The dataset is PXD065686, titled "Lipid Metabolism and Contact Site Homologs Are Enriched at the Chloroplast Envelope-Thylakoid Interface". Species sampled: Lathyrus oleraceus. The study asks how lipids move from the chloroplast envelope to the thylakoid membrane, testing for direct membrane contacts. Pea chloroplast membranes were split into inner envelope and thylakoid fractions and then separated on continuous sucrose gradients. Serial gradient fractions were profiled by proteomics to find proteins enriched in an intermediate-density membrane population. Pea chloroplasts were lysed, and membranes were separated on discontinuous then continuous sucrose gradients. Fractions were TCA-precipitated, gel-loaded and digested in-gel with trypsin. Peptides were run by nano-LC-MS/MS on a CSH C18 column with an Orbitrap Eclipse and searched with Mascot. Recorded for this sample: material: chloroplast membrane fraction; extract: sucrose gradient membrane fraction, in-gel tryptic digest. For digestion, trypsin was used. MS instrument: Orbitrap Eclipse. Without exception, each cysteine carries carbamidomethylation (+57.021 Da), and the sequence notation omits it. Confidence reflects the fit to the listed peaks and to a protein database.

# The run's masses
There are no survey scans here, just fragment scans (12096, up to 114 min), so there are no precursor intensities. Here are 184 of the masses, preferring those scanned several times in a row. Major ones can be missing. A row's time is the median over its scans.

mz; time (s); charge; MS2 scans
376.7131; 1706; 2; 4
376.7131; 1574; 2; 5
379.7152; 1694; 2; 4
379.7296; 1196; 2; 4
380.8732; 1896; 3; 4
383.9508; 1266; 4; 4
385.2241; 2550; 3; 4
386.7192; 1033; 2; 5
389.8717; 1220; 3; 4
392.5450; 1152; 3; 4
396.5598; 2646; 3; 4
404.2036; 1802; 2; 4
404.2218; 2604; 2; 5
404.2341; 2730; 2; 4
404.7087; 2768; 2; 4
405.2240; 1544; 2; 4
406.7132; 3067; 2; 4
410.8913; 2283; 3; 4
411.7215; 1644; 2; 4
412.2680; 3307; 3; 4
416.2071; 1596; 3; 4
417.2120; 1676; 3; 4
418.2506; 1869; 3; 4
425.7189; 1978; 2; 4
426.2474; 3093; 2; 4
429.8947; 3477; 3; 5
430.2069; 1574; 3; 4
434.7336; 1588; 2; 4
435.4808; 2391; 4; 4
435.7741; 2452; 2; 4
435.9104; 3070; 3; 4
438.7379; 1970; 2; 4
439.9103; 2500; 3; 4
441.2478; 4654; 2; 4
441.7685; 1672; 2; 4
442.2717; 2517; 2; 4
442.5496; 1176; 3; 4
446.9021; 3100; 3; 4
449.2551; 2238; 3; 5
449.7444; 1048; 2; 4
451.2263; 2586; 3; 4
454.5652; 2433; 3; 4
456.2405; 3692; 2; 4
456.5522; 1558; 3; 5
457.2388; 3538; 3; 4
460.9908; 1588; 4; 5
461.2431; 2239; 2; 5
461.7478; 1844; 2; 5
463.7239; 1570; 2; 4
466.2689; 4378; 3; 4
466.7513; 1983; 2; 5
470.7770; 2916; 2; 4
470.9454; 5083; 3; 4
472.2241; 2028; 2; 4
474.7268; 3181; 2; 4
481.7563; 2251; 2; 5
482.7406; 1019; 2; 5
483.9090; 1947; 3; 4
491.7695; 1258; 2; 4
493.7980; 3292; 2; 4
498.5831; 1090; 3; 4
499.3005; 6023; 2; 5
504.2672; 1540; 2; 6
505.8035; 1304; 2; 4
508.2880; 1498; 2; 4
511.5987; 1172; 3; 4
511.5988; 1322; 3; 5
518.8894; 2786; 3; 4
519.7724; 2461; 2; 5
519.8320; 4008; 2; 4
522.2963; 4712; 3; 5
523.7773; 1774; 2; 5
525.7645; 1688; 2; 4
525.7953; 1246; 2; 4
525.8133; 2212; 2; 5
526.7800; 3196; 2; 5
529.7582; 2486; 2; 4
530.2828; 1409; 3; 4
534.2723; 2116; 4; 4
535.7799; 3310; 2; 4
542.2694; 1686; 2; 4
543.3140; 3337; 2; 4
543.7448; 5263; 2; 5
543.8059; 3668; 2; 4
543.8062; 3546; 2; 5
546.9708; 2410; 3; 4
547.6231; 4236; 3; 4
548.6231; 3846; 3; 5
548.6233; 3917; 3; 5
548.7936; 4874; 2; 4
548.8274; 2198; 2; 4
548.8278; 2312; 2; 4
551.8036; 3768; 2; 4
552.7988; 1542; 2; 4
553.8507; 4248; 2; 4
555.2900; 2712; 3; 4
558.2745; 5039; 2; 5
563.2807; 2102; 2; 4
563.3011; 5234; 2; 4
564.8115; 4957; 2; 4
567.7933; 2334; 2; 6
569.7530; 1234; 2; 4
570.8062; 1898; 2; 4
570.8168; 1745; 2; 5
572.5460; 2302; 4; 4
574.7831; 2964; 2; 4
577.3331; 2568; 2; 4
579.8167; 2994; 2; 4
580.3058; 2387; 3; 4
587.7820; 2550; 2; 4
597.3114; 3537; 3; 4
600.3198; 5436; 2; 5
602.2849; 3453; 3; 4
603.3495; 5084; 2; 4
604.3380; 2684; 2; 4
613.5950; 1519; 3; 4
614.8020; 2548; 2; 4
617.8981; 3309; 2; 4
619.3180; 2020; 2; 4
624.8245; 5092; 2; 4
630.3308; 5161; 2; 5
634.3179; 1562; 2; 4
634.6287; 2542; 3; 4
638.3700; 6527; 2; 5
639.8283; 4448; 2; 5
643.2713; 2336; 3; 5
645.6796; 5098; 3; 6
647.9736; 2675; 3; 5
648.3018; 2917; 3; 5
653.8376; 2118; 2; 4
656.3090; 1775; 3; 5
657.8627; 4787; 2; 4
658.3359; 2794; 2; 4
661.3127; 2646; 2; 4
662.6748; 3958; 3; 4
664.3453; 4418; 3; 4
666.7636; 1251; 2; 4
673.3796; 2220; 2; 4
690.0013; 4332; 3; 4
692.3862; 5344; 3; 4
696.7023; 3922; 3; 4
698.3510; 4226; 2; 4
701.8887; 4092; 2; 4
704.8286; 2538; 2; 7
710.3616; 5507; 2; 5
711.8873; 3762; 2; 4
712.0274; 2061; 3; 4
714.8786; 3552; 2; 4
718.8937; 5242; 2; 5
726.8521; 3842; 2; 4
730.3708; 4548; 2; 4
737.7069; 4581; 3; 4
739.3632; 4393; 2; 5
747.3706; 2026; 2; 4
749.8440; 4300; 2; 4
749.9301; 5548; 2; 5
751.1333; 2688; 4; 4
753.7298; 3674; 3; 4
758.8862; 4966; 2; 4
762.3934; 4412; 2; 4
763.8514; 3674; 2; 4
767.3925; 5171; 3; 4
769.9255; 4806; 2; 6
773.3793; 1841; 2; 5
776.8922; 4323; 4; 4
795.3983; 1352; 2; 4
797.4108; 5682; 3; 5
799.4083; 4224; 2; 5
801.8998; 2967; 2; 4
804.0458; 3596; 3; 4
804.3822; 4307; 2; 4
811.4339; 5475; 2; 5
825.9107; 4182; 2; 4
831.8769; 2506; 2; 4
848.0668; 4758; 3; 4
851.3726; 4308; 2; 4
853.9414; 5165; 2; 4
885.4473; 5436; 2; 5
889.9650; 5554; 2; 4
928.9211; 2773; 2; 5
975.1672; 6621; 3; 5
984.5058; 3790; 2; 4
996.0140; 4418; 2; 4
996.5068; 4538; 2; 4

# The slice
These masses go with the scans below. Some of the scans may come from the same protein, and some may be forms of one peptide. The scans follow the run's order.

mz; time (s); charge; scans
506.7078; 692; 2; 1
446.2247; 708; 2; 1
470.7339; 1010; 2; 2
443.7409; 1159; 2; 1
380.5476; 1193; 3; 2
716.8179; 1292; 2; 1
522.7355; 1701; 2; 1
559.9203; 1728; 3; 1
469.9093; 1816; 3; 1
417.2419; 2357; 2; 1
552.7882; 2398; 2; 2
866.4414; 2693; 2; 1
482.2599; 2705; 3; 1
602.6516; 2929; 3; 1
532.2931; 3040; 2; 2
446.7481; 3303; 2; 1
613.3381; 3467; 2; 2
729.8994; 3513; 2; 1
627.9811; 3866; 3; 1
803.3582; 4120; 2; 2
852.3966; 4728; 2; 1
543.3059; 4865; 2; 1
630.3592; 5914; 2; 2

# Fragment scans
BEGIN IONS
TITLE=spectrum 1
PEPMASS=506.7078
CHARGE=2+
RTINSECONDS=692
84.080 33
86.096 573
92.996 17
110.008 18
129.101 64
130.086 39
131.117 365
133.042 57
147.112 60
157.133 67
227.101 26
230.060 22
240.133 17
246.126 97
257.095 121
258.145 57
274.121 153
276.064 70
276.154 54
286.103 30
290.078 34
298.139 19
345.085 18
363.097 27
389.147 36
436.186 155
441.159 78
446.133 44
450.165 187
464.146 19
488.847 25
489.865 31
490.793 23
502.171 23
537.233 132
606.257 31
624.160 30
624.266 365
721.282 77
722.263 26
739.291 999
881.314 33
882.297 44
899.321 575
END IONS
Ions assigned: 147.112: y1 +K; 276.154: y2 +E; 436.186: y3 +C; 537.233: y4 +T; 624.266: y5 +S; 739.291: y6 +D; 899.321: y7 +C; 450.165: y7++; 274.121: b2 +LC; 389.147: b3 +D; 129.101: y1-H2O; 130.086: y1-NH3; 258.145: y2-H2O; 606.257: y5-H2O; 721.282: y6-H2O; 722.263: y6-NH3; 881.314: y7-H2O; 882.297: y7-NH3; 441.159: y7-H2O++; 246.126: a2; 276.064: CD internal; 290.078: CE internal; 345.085: CDS-H2O internal; 363.097: CDS internal; 464.146: CDST internal; 84.080: imm K-NH3; 86.096: imm L/I; 133.042: imm C(cam)
Peptide: LCDSTCEK - firm
Protein: peptidylprolyl isomerase (KIW84_075613, A0A9D4VVT5)

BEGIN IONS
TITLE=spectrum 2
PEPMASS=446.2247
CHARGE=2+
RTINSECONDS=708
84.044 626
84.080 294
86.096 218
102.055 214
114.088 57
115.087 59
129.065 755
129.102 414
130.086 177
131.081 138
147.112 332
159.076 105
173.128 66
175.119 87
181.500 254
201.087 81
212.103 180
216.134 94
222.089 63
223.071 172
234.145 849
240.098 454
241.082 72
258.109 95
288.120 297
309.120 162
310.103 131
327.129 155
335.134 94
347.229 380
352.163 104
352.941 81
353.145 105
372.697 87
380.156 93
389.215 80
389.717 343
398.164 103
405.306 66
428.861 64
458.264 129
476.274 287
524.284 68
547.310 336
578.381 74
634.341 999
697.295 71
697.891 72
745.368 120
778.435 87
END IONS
Ions assigned: 147.112: y1 +K; 234.145: y2 +S; 347.229: y3 +I; 476.274: y4 +E; 547.310: y5 +A; 634.341: y6 +S; 258.109: b2 +EQ; 129.102: y1-H2O; 130.086: y1-NH3; 216.134: y2-H2O; 458.264: y4-H2O; 745.368: y7-NH3; 372.697: y7-H2O++; 240.098: b2-H2O; 241.082: b2-NH3; 327.129: b3-H2O; 398.164: b4-H2O; 102.055: a1; 131.081: SA-CO internal; 159.076: SA internal; 201.087: AE internal; 288.120: SAE internal; 84.044: imm E-H2O; 84.080: imm K-NH3; 86.096: imm L/I
Peptide: EQSAEISK - firm
Protein: Translocon at the outer membrane of chloroplasts 64 (TOC64, Q9MUK5)

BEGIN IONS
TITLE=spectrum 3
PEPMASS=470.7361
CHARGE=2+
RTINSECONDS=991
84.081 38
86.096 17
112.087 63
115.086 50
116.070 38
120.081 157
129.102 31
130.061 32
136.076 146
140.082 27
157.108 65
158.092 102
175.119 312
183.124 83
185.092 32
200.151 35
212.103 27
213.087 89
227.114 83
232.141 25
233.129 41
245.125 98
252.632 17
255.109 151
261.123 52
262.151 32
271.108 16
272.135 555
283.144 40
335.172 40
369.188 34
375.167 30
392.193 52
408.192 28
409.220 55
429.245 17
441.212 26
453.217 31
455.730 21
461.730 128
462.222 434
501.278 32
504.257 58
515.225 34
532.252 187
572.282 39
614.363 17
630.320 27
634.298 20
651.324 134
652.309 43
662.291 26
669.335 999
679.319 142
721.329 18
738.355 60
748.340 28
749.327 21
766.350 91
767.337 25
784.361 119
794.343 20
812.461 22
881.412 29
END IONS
Ions assigned: 175.119: y1 +R; 262.151: y2 +S; 409.220: y3 +F; 572.282: y4 +Y; 669.335: y5 +P; 335.172: y5++; 784.361: y6 +D; 272.135: b2 +RD; 369.188: b3 +P; 532.252: b4 +Y; 679.319: b5 +F; 766.350: b6 +S; 157.108: y1-H2O; 158.092: y1-NH3; 245.125: y2-NH3; 392.193: y3-NH3; 651.324: y5-H2O; 652.309: y5-NH3; 767.337: y6-NH3; 255.109: b2-NH3; 515.225: b4-NH3; 662.291: b5-NH3; 748.340: b6-H2O; 749.327: b6-NH3; 375.167: b6-NH3++; 504.257: a4; 738.355: a6; 461.730: p-H2O++; 462.222: p-NH3++; 185.092: DP-CO internal; 213.087: DP internal; 233.129: PY-CO internal; 261.123: PY internal; 408.192: PYF internal; 112.087: imm R-NH3; 120.081: imm F; 136.076: imm Y
Peptide: RDPYFSR - firm
Protein: Rho termination factor-like N-terminal domain-containing protein (KIW84_061499, A0A9D5A4I8)

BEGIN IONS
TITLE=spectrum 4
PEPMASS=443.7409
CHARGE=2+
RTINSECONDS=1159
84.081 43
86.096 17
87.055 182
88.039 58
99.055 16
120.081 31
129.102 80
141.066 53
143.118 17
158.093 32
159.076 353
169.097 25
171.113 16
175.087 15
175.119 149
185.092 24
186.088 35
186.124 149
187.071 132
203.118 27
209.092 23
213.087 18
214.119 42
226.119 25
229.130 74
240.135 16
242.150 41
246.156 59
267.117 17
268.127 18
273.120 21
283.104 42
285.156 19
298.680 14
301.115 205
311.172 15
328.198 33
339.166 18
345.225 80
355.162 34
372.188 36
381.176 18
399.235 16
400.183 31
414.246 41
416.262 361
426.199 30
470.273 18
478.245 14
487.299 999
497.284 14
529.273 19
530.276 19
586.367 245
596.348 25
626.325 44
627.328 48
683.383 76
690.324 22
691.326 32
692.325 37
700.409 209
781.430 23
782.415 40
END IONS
Ions assigned: 175.119: y1 +R; 246.156: y2 +A; 345.225: y3 +V; 416.262: y4 +A; 487.299: y5 +A; 586.367: y6 +V; 700.409: y7 +N; 187.071: b2 +DA; 301.115: b3 +N; 400.183: b4 +V; 158.093: y1-NH3; 229.130: y2-NH3; 328.198: y3-NH3; 399.235: y4-NH3; 470.273: y5-NH3; 683.383: y7-NH3; 283.104: b3-H2O; 88.039: a1; 159.076: a2; 273.120: a3; 372.188: a4; 143.118: VA-CO internal; 171.113: VA internal; 186.088: AN internal; 186.124: NV-CO internal; 214.119: NV internal; 242.150: VAA internal; 285.156: ANV internal; 87.055: imm N
Peptide: DANVAAVAR - firm
Protein: Rho termination factor-like N-terminal domain-containing protein (KIW84_061499, A0A9D5A4I8)

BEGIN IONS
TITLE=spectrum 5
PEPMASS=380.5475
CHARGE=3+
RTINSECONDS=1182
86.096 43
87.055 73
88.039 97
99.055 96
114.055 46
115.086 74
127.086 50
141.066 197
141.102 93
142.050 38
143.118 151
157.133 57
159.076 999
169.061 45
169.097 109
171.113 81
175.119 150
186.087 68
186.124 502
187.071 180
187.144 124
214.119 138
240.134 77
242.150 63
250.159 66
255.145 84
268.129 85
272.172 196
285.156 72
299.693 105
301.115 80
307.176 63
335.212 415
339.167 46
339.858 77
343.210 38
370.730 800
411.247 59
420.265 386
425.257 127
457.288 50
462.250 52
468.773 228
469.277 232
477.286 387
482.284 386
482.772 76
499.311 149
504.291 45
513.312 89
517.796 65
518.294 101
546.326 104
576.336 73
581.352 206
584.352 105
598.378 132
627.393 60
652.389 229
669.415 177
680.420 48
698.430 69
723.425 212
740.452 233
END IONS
Against scan 4, this peptide measures about 253.15 Da heavier. Shared peaks include scan 4's b2, b3 and y1. Moved by the same mass: scan 4's y2 to 499.311 (y4 here), y3 to 598.378 (y5 here), y4 to 669.415 (y6 here), y5 to 740.452 (y7 here).
Ions assigned: 175.119: y1 +R; 272.172: y2 +P; 499.311: y4 +AR; 250.159: y4++; 598.378: y5 +V; 299.693: y5++; 669.415: y6 +A; 335.212: y6++; 740.452: y7 +A; 370.730: y7++; 420.265: y8++ +V; 477.286: y9++ +N; 187.071: b2 +DA; 301.115: b3 +N; 255.145: y2-NH3; 411.247: y3-NH3; 482.284: y4-NH3; 581.352: y5-NH3; 652.389: y6-NH3; 723.425: y7-NH3; 468.773: y9-NH3++; 504.291: y10-NH3++; 169.061: b2-H2O; 88.039: a1; 159.076: a2; 143.118: VA-CO internal; 171.113: VA internal; 186.087: AN internal; 186.124: NV-CO internal; 214.119: NV internal; 242.150: VAA internal; 285.156: ANV internal; 87.055: imm N; 469.277: y9-NH3++ iso1
Peptide: DANVAAVARPR - firm
Protein: Rho termination factor-like N-terminal domain-containing protein (KIW84_061499, A0A9D5A4I8)

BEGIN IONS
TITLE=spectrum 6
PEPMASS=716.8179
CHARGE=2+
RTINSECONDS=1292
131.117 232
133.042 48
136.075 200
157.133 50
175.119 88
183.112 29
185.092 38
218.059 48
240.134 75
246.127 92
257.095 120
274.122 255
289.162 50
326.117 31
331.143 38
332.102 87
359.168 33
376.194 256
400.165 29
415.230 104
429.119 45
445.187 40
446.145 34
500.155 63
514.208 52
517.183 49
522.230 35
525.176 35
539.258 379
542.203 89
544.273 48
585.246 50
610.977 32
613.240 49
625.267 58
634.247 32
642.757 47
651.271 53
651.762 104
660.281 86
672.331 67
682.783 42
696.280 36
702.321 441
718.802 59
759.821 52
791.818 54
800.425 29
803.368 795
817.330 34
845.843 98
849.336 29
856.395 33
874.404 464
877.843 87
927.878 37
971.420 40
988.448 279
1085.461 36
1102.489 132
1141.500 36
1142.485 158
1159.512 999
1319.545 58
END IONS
Ions assigned: 175.119: y1 +R; 289.162: y2 +N; 376.194: y3 +S; 539.258: y4 +Y; 702.321: y5 +Y; 803.368: y6 +T; 874.404: y7 +A; 988.448: y8 +N; 1102.489: y9 +N; 1159.512: y10 +G; 1319.545: y11 +C; 660.281: y11++; 274.122: b2 +LC; 331.143: b3 +G; 445.187: b4 +N; 359.168: y3-NH3; 522.230: y4-NH3; 856.395: y7-H2O; 971.420: y8-NH3; 1085.461: y9-NH3; 1141.500: y10-H2O; 1142.485: y10-NH3; 651.271: y11-H2O++; 651.762: y11-NH3++; 542.203: b5-NH3; 613.240: b6-NH3; 246.127: a2; 218.059: CG internal; 332.102: CGN internal; 446.145: CGNN internal; 133.042: imm C(cam); 136.075: imm Y
Peptide: LCGNNATYYSNR - firm
Protein: Translocon at the outer membrane of chloroplasts 64 (TOC64, Q9MUK5)

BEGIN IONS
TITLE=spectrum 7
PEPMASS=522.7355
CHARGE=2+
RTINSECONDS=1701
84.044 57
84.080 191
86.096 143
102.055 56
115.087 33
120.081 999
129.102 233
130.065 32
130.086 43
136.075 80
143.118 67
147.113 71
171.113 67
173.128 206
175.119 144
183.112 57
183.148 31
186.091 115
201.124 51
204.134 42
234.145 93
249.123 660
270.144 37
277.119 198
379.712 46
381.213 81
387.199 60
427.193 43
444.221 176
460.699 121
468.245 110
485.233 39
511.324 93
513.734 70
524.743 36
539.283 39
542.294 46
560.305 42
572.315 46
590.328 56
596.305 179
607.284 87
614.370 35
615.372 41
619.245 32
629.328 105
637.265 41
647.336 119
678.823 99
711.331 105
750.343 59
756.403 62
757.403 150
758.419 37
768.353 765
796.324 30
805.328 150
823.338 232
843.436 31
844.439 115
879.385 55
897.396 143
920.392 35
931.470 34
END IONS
Ions assigned: 147.113: y1 +K; 468.245: y4 +YSA; 768.353: y7 +AND; 897.396: y8 +E; 277.119: b2 +FE; 129.102: y1-H2O; 130.086: y1-NH3; 201.124: y2-NH3; 750.343: y7-H2O; 879.385: y8-H2O; 249.123: a2; 513.734: p-H2O++; 84.044: imm E-H2O; 84.080: imm K-NH3; 102.055: imm E; 120.081: imm F; 136.075: imm Y
Peptide: FEANDYSAK - fair
Protein: Uncharacterized protein (KIW84_074858, A0A9D4ZZ53), if the peptide is right

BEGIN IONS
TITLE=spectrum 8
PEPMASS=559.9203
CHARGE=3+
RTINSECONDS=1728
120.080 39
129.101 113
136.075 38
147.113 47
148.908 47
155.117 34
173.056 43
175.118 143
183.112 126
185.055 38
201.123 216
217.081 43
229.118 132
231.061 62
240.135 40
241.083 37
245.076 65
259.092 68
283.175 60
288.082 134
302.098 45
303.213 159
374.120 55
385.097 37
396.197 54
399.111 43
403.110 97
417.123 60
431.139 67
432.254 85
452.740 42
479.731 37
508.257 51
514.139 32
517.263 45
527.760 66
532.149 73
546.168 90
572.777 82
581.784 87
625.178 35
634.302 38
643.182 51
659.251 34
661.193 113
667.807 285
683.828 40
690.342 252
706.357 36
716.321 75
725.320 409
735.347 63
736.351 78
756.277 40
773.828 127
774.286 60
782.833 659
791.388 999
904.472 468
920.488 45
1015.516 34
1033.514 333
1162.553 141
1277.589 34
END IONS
Ions assigned: 175.118: y1 +R; 303.213: y2 +K; 432.254: y3 +E; 690.342: y5 +EE; 791.388: y6 +T; 396.197: y6++; 904.472: y7 +I; 452.740: y7++; 1033.514: y8 +E; 517.263: y8++; 1162.553: y9 +E; 581.784: y9++; 1277.589: y10 +D; 667.807: y11++ +G; 725.320: y12++ +D; 782.833: y13++ +D; 229.118: b2 +ID; 774.286: b7; 508.257: y8-H2O++; 572.777: y9-H2O++; 716.321: y12-H2O++; 773.828: y13-H2O++; 201.123: a2; 173.056: DG internal; 217.081: DE-CO internal; 231.061: DD internal; 241.083: EE-H2O internal; 245.076: DE internal; 259.092: EE internal; 288.082: DDG internal; 302.098: GDE internal; 374.120: DEE internal; 403.110: DDGD internal; 417.123: DGDE internal; 431.139: GDEE internal
Peptide: IDDGDEEITEEEKR - firm
Protein: Uncharacterized protein (KIW84_043425, A0A9D5ARS8)

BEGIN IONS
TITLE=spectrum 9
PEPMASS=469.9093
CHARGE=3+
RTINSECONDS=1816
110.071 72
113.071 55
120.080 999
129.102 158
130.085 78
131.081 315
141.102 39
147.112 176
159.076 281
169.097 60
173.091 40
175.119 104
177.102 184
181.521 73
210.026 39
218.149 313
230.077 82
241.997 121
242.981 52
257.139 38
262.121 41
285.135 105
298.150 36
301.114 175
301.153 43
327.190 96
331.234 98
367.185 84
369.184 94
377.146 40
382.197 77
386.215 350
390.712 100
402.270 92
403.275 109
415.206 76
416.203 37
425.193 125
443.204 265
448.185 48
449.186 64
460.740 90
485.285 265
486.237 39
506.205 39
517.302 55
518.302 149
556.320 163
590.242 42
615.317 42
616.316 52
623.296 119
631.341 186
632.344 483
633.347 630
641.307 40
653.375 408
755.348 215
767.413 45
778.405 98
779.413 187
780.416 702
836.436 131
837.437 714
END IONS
Ions assigned: 175.119: y1 +R; 386.215: y3 +PN; 485.285: y4 +V; 556.320: y5 +A; 653.375: y6 +P; 327.190: y6++; 767.413: y7 +N; 285.135: b2 +HF; 443.204: b4 +GT; 641.307: b6 +PT; 755.348: b7 +N; 369.184: y3-NH3; 425.193: b4-H2O; 623.296: b6-H2O; 257.139: a2; 415.206: a4; 110.071: imm H; 120.080: imm F
Peptide: HFGTPTNPAVPNR - firm
Protein: Translocon at the outer membrane of chloroplasts 64 (TOC64, Q9MUK5)
Probably mixed in: TGFNDAIAK/2 at m/z 468.74, with 147.112: y1; 159.076: b2; 218.149: y2; 331.234: y3; 402.270: y4; 517.302: y5; 631.341: y6; 778.405: y7

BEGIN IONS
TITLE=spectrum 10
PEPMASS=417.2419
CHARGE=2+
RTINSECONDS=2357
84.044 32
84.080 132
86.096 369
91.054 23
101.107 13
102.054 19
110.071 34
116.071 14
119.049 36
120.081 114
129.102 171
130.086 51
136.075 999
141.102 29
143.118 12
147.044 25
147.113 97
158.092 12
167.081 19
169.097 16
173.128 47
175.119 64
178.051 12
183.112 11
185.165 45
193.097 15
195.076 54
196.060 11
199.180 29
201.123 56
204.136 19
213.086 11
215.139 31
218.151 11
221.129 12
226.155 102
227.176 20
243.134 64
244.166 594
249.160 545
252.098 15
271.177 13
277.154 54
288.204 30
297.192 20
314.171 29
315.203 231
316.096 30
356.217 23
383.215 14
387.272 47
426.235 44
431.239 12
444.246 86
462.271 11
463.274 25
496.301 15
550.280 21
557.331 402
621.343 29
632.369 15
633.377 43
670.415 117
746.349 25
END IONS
Ions assigned: 147.113: y1 +K; 244.166: y2 +P; 315.203: y3 +A; 444.246: y4 +E; 557.331: y5 +L; 670.415: y6 +I; 277.154: b2 +YI; 129.102: y1-H2O; 130.086: y1-NH3; 226.155: y2-H2O; 297.192: y3-H2O; 426.235: y4-H2O; 249.160: a2; 141.102: AP-CO internal; 169.097: AP internal; 199.180: IL-CO internal; 215.139: LE-CO internal; 227.176: IL internal; 243.134: LE internal; 314.171: LEA internal; 356.217: ILE internal; 84.044: imm E-H2O; 84.080: imm K-NH3; 86.096: imm L/I; 101.107: imm K; 102.054: imm E; 136.075: imm Y
Peptide: YILEAPK - firm
Protein: Uncharacterized protein (KIW84_043425, A0A9D5ARS8)

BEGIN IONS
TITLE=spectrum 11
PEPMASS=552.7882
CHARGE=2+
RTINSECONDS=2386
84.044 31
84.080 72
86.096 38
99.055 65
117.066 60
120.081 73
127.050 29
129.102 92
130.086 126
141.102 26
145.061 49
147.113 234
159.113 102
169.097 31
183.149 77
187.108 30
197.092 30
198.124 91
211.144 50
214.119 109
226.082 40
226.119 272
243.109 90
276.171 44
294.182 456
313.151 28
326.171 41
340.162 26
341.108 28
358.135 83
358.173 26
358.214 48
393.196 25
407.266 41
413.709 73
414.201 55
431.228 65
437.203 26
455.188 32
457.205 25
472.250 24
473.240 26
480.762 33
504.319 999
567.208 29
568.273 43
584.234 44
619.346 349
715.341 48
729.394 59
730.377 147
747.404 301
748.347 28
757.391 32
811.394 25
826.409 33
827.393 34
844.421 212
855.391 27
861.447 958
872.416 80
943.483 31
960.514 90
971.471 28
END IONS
Ions assigned: none
Peptide: no reliable match

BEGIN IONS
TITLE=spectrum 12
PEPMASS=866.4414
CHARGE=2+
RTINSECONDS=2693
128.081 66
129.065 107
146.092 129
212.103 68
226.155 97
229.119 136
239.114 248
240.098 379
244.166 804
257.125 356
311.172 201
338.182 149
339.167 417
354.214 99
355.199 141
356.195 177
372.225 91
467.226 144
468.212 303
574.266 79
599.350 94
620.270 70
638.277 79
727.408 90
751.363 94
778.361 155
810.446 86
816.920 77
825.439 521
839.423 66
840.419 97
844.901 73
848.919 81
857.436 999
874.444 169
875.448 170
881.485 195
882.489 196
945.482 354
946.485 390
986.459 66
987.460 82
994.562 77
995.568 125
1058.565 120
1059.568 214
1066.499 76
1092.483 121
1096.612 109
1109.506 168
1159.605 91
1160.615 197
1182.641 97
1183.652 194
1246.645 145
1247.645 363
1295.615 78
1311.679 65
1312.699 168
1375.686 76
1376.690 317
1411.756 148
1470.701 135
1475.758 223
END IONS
Ions assigned: none
Peptide: not identified
Several fragments fit a peptide of similar m/z: QQVESTLAM[Oxidation]QNLQPK/2 at m/z 865.94, with 244.166: y2; 257.125: b2; 356.195: b3; 372.225: y3; 599.350: y5; 727.408: y6; 857.436: b8; 874.444: y7; 945.482: y8; 1058.565: y9; 1246.645: y11; 1375.686: y12

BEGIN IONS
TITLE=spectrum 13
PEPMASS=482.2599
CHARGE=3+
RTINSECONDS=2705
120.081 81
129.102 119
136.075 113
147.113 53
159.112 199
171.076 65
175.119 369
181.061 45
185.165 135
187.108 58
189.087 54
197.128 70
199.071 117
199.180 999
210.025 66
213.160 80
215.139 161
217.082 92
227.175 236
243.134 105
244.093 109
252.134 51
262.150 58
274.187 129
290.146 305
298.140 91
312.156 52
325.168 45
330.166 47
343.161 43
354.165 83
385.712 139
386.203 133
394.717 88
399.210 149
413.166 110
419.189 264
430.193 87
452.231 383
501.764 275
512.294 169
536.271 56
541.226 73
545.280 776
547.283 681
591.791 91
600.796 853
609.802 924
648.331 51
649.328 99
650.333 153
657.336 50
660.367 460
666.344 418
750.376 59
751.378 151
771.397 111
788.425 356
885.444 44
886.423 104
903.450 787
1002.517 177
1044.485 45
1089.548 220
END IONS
Ions assigned: 175.119: y1 +R; 290.146: y2 +D; 419.189: y3 +E; 547.283: y4 +K; 660.367: y5 +I; 788.425: y6 +Q; 394.717: y6++; 903.450: y7 +D; 452.231: y7++; 1002.517: y8 +V; 501.764: y8++; 1089.548: y9 +S; 545.280: y9++; 609.802: y10++ +E; 666.344: y11++ +L; 227.175: b2 +LL; 771.397: y6-NH3; 385.712: y6-H2O++; 386.203: y6-NH3++; 885.444: y7-H2O; 886.423: y7-NH3; 536.271: y9-H2O++; 600.796: y10-H2O++; 199.180: a2; 159.112: SV-CO internal; 187.108: SV internal; 189.087: ES-CO internal; 199.071: ES-H2O internal; 215.139: LE-CO internal; 217.082: ES internal; 243.134: LE internal; 244.093: DQ internal; 312.156: LES-H2O internal; 330.166: LES internal; 343.161: VDQ internal; 430.193: SVDQ internal
Peptide: LLESVDQIKEDR - firm
Protein: 5'-3' exonuclease domain-containing protein (KIW84_073122, A0A9D4ZYI5)

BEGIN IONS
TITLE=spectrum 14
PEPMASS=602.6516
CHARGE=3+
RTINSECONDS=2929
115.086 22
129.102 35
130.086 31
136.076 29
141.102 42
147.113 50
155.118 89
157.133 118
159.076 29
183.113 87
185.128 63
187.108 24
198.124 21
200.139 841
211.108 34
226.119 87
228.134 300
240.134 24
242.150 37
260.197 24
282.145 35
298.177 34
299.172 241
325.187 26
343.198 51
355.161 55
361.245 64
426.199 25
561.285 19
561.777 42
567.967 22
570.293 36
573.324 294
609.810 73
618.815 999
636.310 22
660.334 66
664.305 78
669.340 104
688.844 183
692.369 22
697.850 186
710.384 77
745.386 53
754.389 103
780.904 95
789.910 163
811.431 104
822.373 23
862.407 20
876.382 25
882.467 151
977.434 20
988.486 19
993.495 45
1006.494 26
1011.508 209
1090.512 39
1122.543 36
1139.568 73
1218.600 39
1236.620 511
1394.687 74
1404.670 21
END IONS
Ions assigned: 147.113: y1 +K; 260.197: y2 +L; 361.245: y3 +T; 573.324: y5 +PD; 710.384: y6 +H; 811.431: y7 +T; 882.467: y8 +A; 1011.508: y9 +E; 1139.568: y10 +Q; 570.293: y10++; 1236.620: y11 +P; 618.815: y11++; 669.340: y12++ +T; 1394.687: y13 +G; 697.850: y13++; 754.389: y14++ +I; 789.910: y15++ +A; 228.134: b2 +NI; 299.172: b3 +A; 129.102: y1-H2O; 130.086: y1-NH3; 692.369: y6-H2O; 993.495: y9-H2O; 1122.543: y10-NH3; 561.285: y10-H2O++; 561.777: y10-NH3++; 609.810: y11-H2O++; 660.334: y12-H2O++; 688.844: y13-H2O++; 745.386: y14-H2O++; 780.904: y15-H2O++; 211.108: b2-NH3; 282.145: b3-NH3; 200.139: a2; 157.133: IA-CO internal; 159.076: GT internal; 185.128: IA internal; 198.124: PQ-CO internal; 226.119: PQ internal; 242.150: AIG internal; 343.198: AIGT internal; 355.161: PQE internal; 426.199: PQEA internal; 664.305: PQEATH internal
Peptide: NIAIGTPQEATHPDTLK - firm
Protein: Probable aquaporin TIP-type (tip1-1, Q9XGG6)

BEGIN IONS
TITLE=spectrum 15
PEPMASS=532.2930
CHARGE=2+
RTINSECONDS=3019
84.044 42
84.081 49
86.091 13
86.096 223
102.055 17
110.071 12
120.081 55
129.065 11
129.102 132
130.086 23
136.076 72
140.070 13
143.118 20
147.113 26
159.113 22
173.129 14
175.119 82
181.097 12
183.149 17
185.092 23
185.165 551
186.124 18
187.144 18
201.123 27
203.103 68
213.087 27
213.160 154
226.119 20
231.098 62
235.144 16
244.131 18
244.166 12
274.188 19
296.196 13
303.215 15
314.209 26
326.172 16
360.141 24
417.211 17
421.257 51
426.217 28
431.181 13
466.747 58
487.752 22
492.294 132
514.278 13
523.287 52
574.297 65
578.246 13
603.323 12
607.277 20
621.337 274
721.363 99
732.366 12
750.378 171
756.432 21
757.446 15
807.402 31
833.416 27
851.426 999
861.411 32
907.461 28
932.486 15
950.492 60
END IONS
Ions assigned: 175.119: y1 +R; 274.188: y2 +V; 421.257: y3 +F; 492.294: y4 +A; 621.337: y5 +E; 750.378: y6 +E; 851.426: y7 +T; 426.217: y7++; 950.492: y8 +V; 213.160: b2 +LV; 314.209: b3 +T; 603.323: y5-H2O; 732.366: y6-H2O; 833.416: y7-H2O; 417.211: y7-H2O++; 932.486: y8-H2O; 466.747: y8-H2O++; 296.196: b3-H2O; 185.165: a2; 523.287: p-H2O++; 173.129: VT-CO internal; 201.123: VT internal; 203.103: TE-CO internal; 213.087: TE-H2O internal; 231.098: TE internal; 360.141: TEE internal; 84.044: imm E-H2O; 86.096: imm L/I; 102.055: imm E; 120.081: imm F
Peptide: LVTEEAFVR - firm
Protein: Uncharacterized protein (KIW84_015818, A0A9D5H117)

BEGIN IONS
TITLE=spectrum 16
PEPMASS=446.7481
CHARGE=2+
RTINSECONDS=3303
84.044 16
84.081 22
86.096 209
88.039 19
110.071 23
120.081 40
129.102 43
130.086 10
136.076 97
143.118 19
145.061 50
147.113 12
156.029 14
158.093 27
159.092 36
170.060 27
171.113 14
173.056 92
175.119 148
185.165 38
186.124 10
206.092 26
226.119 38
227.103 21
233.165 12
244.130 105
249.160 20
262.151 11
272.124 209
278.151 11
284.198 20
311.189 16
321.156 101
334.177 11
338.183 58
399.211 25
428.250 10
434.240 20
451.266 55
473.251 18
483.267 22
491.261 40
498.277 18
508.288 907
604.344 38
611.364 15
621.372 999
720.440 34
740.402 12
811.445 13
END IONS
Ions assigned: 175.119: y1 +R; 338.183: y2 +Y; 451.266: y3 +L; 508.288: y4 +G; 621.372: y5 +I; 311.189: y5++; 720.440: y6 +V; 173.056: b2 +DG; 272.124: b3 +V; 158.093: y1-NH3; 321.156: y2-NH3; 434.240: y3-NH3; 491.261: y4-NH3; 604.344: y5-NH3; 88.039: a1; 145.061: a2; 244.130: a3; 143.118: IG-CO internal; 171.113: IG internal; 284.198: IGL internal; 334.177: GLY internal; 86.096: imm L/I; 136.076: imm Y
Peptide: DGVIGLYR - firm
Protein: Uncharacterized protein (KIW84_076701, A0A9D4W0K0)

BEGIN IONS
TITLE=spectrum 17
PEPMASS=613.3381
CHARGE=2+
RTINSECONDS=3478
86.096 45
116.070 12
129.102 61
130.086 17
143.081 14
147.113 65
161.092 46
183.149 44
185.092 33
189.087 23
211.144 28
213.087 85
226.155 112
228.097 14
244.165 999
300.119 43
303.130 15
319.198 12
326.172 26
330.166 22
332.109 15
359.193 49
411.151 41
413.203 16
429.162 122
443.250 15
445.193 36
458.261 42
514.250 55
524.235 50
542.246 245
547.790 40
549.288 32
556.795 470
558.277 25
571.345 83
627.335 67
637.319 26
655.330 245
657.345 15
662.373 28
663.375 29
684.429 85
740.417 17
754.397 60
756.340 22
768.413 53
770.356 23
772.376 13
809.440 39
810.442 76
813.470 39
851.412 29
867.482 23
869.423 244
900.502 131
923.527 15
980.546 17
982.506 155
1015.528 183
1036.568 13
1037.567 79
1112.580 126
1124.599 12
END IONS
Ions assigned: 147.113: y1 +K; 244.165: y2 +P; 359.193: y3 +D; 458.261: y4 +V; 571.345: y5 +I; 684.429: y6 +I; 813.470: y7 +E; 900.502: y8 +S; 1015.528: y9 +D; 1112.580: y10 +P; 556.795: y10++; 211.144: b2 +IP; 326.172: b3 +D; 413.203: b4 +S; 542.246: b5 +E; 655.330: b6 +I; 768.413: b7 +I; 867.482: b8 +V; 982.506: b9 +D; 129.102: y1-H2O; 130.086: y1-NH3; 226.155: y2-H2O; 547.790: y10-H2O++; 524.235: b5-H2O; 637.319: b6-H2O; 183.149: a2; 514.250: a5; 627.335: a6; 740.417: a7; 185.092: PD-CO internal; 213.087: PD internal; 300.119: PDS internal; 330.166: SEI internal; 332.109: DSE internal; 429.162: PDSE internal; 443.250: SEII internal; 445.193: DSEI internal; 86.096: imm L/I
Peptide: IPDSEIIVDPK - firm
Protein: Protein FLUORESCENT IN BLUE LIGHT, chloroplastic (KIW84_045689, A0A9D5AX20)
Probably mixed in: TSGGLFLTEATK/2 at m/z 612.83, with 189.087: b2; 303.130: b4; 319.198: y3; 549.288: y5; 662.373: y6; 809.440: y7; 1036.568: y10

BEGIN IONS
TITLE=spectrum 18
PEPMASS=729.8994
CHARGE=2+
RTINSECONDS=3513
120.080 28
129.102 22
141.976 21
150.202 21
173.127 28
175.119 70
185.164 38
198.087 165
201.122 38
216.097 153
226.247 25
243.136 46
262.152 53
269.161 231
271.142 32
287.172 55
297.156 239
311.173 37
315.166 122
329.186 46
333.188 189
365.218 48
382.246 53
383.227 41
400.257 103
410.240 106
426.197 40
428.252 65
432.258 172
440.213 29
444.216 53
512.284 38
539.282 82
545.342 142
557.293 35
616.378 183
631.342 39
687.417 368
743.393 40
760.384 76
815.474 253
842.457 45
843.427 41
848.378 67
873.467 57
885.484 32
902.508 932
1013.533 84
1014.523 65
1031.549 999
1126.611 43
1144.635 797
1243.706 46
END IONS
Ions assigned: 175.119: y1 +R; 262.152: y2 +S; 333.188: y3 +A; 432.258: y4 +V; 545.342: y5 +L; 616.378: y6 +A; 687.417: y7 +A; 815.474: y8 +Q; 902.508: y9 +S; 1031.549: y10 +E; 1144.635: y11 +L; 1243.706: y12 +V; 216.097: b3 +GGT; 315.166: b4 +V; 428.252: b5 +L; 557.293: b6 +E; 843.427: b9 +SQA; 1126.611: b12 +ALV; 885.484: y9-NH3; 1013.533: y10-H2O; 1014.523: y10-NH3; 198.087: b3-H2O; 297.156: b4-H2O; 410.240: b5-H2O; 539.282: b6-H2O; 287.172: a4; 400.257: a5; 173.127: TV-CO internal; 201.122: TV internal; 243.136: LE internal; 271.142: QAA internal
Peptide: GGTVLESQAALVASR - firm
Protein: ATP phosphoribosyltransferase (KIW84_015875, A0A9D5H1A3)

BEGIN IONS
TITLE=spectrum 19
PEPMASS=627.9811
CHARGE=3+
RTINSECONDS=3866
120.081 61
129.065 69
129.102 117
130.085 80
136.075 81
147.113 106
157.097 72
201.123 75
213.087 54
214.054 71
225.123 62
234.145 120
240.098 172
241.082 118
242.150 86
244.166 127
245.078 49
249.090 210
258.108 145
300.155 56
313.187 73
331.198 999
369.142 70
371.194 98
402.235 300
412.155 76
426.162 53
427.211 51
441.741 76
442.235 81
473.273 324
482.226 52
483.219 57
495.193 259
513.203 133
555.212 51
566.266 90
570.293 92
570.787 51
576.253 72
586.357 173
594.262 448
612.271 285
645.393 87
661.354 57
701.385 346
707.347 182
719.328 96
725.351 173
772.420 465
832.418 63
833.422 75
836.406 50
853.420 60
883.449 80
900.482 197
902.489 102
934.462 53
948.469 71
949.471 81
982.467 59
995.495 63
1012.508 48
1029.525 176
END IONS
Ions assigned: 147.113: y1 +K; 234.145: y2 +S; 331.198: y3 +P; 402.235: y4 +A; 473.273: y5 +A; 586.357: y6 +I; 701.385: y7 +D; 772.420: y8 +A; 900.482: y9 +Q; 1029.525: y10 +E; 249.090: b2 +TM[Oxidation]; 412.155: b3 +Y; 513.203: b4 +T; 612.271: b5 +V; 725.351: b6 +L; 853.420: b7 +Q; 129.102: y1-H2O; 130.085: y1-NH3; 313.187: y3-H2O; 157.097: y3-H2O++; 883.449: y9-NH3; 441.741: y9-H2O++; 442.235: y9-NH3++; 570.293: y11-H2O++; 570.787: y11-NH3++; 495.193: b4-H2O; 594.262: b5-H2O; 661.354: b6-CH4SO; 707.347: b6-H2O; 201.123: TV internal; 240.098: QE-H2O internal; 242.150: LQ internal; 258.108: QE internal; 300.155: ADI internal; 371.194: LQE internal; 136.075: imm Y
Peptide: TM[Oxidation]YTVLQEQADIAAPSK - firm
Protein: Translocon at the outer membrane of chloroplasts 64 (TOC64, Q9MUK5)

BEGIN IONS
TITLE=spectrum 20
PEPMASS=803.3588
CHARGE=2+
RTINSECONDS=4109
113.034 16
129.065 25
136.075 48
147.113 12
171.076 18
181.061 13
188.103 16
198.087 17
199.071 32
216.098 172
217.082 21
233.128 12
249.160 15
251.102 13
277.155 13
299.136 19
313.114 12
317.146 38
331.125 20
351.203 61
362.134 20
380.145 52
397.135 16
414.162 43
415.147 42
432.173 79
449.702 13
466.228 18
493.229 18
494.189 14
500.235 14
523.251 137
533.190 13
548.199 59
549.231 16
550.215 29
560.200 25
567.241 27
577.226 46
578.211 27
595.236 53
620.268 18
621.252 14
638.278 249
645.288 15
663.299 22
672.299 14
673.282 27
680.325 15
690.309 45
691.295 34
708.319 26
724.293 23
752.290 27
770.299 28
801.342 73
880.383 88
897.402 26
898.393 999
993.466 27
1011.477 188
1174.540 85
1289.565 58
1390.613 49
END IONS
Ions assigned: none
Peptide: no confident match
Several fragments fit a peptide of similar m/z: TNTDYLPYNGDGFK/2 at m/z 802.87, with 147.113: y1; 216.098: b2; 317.146: b3; 351.203: y3; 432.173: b4; 466.228: y4; 523.251: y5; 595.236: b5; 708.319: b6

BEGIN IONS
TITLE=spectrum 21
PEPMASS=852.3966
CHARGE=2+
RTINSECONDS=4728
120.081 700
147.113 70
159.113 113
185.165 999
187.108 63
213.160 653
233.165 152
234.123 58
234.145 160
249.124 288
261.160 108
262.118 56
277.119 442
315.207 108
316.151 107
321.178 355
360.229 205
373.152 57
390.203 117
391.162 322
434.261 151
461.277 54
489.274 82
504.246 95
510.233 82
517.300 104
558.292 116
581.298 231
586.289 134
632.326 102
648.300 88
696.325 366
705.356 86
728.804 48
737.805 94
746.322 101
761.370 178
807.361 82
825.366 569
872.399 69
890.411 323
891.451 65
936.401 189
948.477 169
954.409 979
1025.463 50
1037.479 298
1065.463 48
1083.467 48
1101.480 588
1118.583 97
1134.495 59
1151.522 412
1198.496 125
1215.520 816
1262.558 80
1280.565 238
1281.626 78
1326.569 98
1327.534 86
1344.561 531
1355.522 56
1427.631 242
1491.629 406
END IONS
Ions assigned: 147.113: y1 +K; 234.145: y2 +S; 321.178: y3 +S; 434.261: y4 +L; 581.298: y5 +M[Oxidation]; 696.325: y6 +D; 825.366: y7 +E; 954.409: y8 +E; 1101.480: y9 +F; 1215.520: y10 +N; 1344.561: y11 +E; 1491.629: y12 +F; 746.322: y12++; 213.160: b2 +VL; 360.229: b3 +F; 489.274: b4 +E; 517.300: y5-CH4SO; 632.326: y6-CH4SO; 761.370: y7-CH4SO; 807.361: y7-H2O; 890.411: y8-CH4SO; 936.401: y8-H2O; 1037.479: y9-CH4SO; 1083.467: y9-H2O; 1151.522: y10-CH4SO; 1198.496: y10-NH3; 1280.565: y11-CH4SO; 1327.534: y11-NH3; 1427.631: y12-CH4SO; 737.805: y12-NH3++; 586.289: b5-NH3; 185.165: a2; 461.277: a4; 233.165: LF-CO internal; 234.123: NF-CO internal; 249.124: FE-CO internal; 261.160: LF internal; 262.118: NF internal; 277.119: FE internal; 373.152: FEN-H2O internal; 390.203: LFE internal; 391.162: FEN internal; 504.246: LFEN internal; 120.081: imm F
Peptide: VLFENFEEDM[Oxidation]LSSK - firm
Protein: Rho termination factor-like N-terminal domain-containing protein (KIW84_061499, A0A9D5A4I8)

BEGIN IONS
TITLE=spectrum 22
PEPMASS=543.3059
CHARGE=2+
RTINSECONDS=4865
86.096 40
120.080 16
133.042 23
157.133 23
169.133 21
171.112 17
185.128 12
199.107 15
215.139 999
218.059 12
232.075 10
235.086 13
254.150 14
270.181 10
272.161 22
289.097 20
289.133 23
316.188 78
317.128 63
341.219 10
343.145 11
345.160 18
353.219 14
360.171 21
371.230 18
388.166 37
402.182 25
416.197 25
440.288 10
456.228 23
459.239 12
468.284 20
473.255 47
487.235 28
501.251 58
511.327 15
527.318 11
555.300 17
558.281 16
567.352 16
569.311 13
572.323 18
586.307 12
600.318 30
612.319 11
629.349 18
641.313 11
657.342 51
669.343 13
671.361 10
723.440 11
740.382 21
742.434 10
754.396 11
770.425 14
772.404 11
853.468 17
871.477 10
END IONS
Ions assigned: 215.139: y2 +PV; 316.188: y3 +T; 185.128: b2 +LA; 345.160: b3 +C; 402.182: b4 +G; 501.251: b5 +V; 600.318: b6 +V; 657.342: b7 +G; 770.425: b8 +L; 871.477: b9 +T; 468.284: y5-H2O; 567.352: y6-H2O; 723.440: y8-H2O; 853.468: b9-H2O; 157.133: a2; 473.255: a5; 572.323: a6; 629.349: a7; 742.434: a8; 171.112: GL internal; 199.107: TP internal; 218.059: CG internal; 232.075: AC internal; 254.150: GLT-H2O internal; 270.181: VGL internal; 272.161: GLT internal; 289.097: ACG internal; 317.128: CGV internal; 371.230: VGLT internal; 388.166: ACGV internal; 416.197: CGVV internal; 86.096: imm L/I; 133.042: imm C(cam)
Peptide: LACGVVGLTPV - firm
Protein: Superoxide dismutase [Cu-Zn], chloroplastic (SODCP, P11964)

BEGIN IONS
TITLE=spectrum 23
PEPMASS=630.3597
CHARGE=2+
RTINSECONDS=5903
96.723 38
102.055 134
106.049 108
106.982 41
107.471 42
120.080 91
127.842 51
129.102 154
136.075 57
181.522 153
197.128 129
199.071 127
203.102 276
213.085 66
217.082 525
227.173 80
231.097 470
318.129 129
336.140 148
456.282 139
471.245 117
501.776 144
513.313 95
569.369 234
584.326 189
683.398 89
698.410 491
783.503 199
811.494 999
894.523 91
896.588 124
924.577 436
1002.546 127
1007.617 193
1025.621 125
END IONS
Ions assigned: 106.049: y1 +S; 336.140: y3 +TE; 456.282: b4; 569.369: b5 +I; 698.410: b6 +E; 811.494: b7 +L; 924.577: b8 +I; 1025.621: b9 +T; 513.313: b9++; 217.082: y2-H2O; 318.129: y3-H2O; 1007.617: b9-H2O; 783.503: a7; 896.588: a8; 203.102: TE-CO internal; 213.085: TE-H2O internal; 231.097: TE internal; 471.245: DLIE internal; 102.055: imm E
Peptide: KVDLIELITES - firm
Protein: Rho termination factor-like N-terminal domain-containing protein (KIW84_061499, A0A9D5A4I8)

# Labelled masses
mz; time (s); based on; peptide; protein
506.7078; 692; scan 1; LCDSTCEK; peptidylprolyl isomerase (A0A9D4VVT5)
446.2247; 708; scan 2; EQSAEISK; TOC64
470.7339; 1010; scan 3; RDPYFSR; Rho termination factor-like N-terminal domain-containing protein (A0A9D5A4I8)
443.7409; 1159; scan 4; DANVAAVAR; Rho termination factor-like N-terminal domain-containing protein (A0A9D5A4I8)
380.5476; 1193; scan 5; DANVAAVARPR; Rho termination factor-like N-terminal domain-containing protein (A0A9D5A4I8)
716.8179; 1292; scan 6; LCGNNATYYSNR; TOC64
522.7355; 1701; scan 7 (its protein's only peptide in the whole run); FEANDYSAK (uncertain); Uncharacterized protein (A0A9D4ZZ53), if the peptide is right (rests on one peptide)
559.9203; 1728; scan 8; IDDGDEEITEEEKR; Uncharacterized protein (A0A9D5ARS8)
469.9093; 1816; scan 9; HFGTPTNPAVPNR; TOC64
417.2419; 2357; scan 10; YILEAPK; Uncharacterized protein (A0A9D5ARS8)
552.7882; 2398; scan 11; unlabelled; -
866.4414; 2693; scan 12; unlabelled; -
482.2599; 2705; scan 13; LLESVDQIKEDR; 5'-3' exonuclease domain-containing protein (A0A9D4ZYI5)
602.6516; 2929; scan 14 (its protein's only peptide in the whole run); NIAIGTPQEATHPDTLK; tip1-1 (rests on one peptide)
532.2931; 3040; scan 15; LVTEEAFVR; Uncharacterized protein (A0A9D5H117)
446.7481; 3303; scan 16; DGVIGLYR; Uncharacterized protein (A0A9D4W0K0)
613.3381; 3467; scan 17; IPDSEIIVDPK; Protein FLUORESCENT IN BLUE LIGHT, chloroplastic (A0A9D5AX20)
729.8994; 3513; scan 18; GGTVLESQAALVASR; ATP phosphoribosyltransferase (A0A9D5H1A3)
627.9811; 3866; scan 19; TM[Oxidation]YTVLQEQADIAAPSK; TOC64
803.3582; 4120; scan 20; unlabelled; -
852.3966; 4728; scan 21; VLFENFEEDM[Oxidation]LSSK; Rho termination factor-like N-terminal domain-containing protein (A0A9D5A4I8)
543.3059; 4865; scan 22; LACGVVGLTPV; SODCP
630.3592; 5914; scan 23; KVDLIELITES; Rho termination factor-like N-terminal domain-containing protein (A0A9D5A4I8)

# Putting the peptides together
- Scans 2, 6, 9 and 19: 4 peptides of Translocon at the outer membrane of chloroplasts 64 (TOC64, Q9MUK5). These scans cover residues 129-141, 449-465, 474-481 and 506-517 of its 593 residues.
- Scans 3, 4, 5, 21 and 23: 5 peptides of Rho termination factor-like N-terminal domain-containing protein (KIW84_061499, A0A9D5A4I8). These scans cover residues 70-76, 95-108, 229-239 and 364-374 of its 374 residues.
- Scans 8 and 10: 2 peptides of Uncharacterized protein (KIW84_043425, A0A9D5ARS8). These scans cover residues 207-220 and 323-329 of its 414 residues.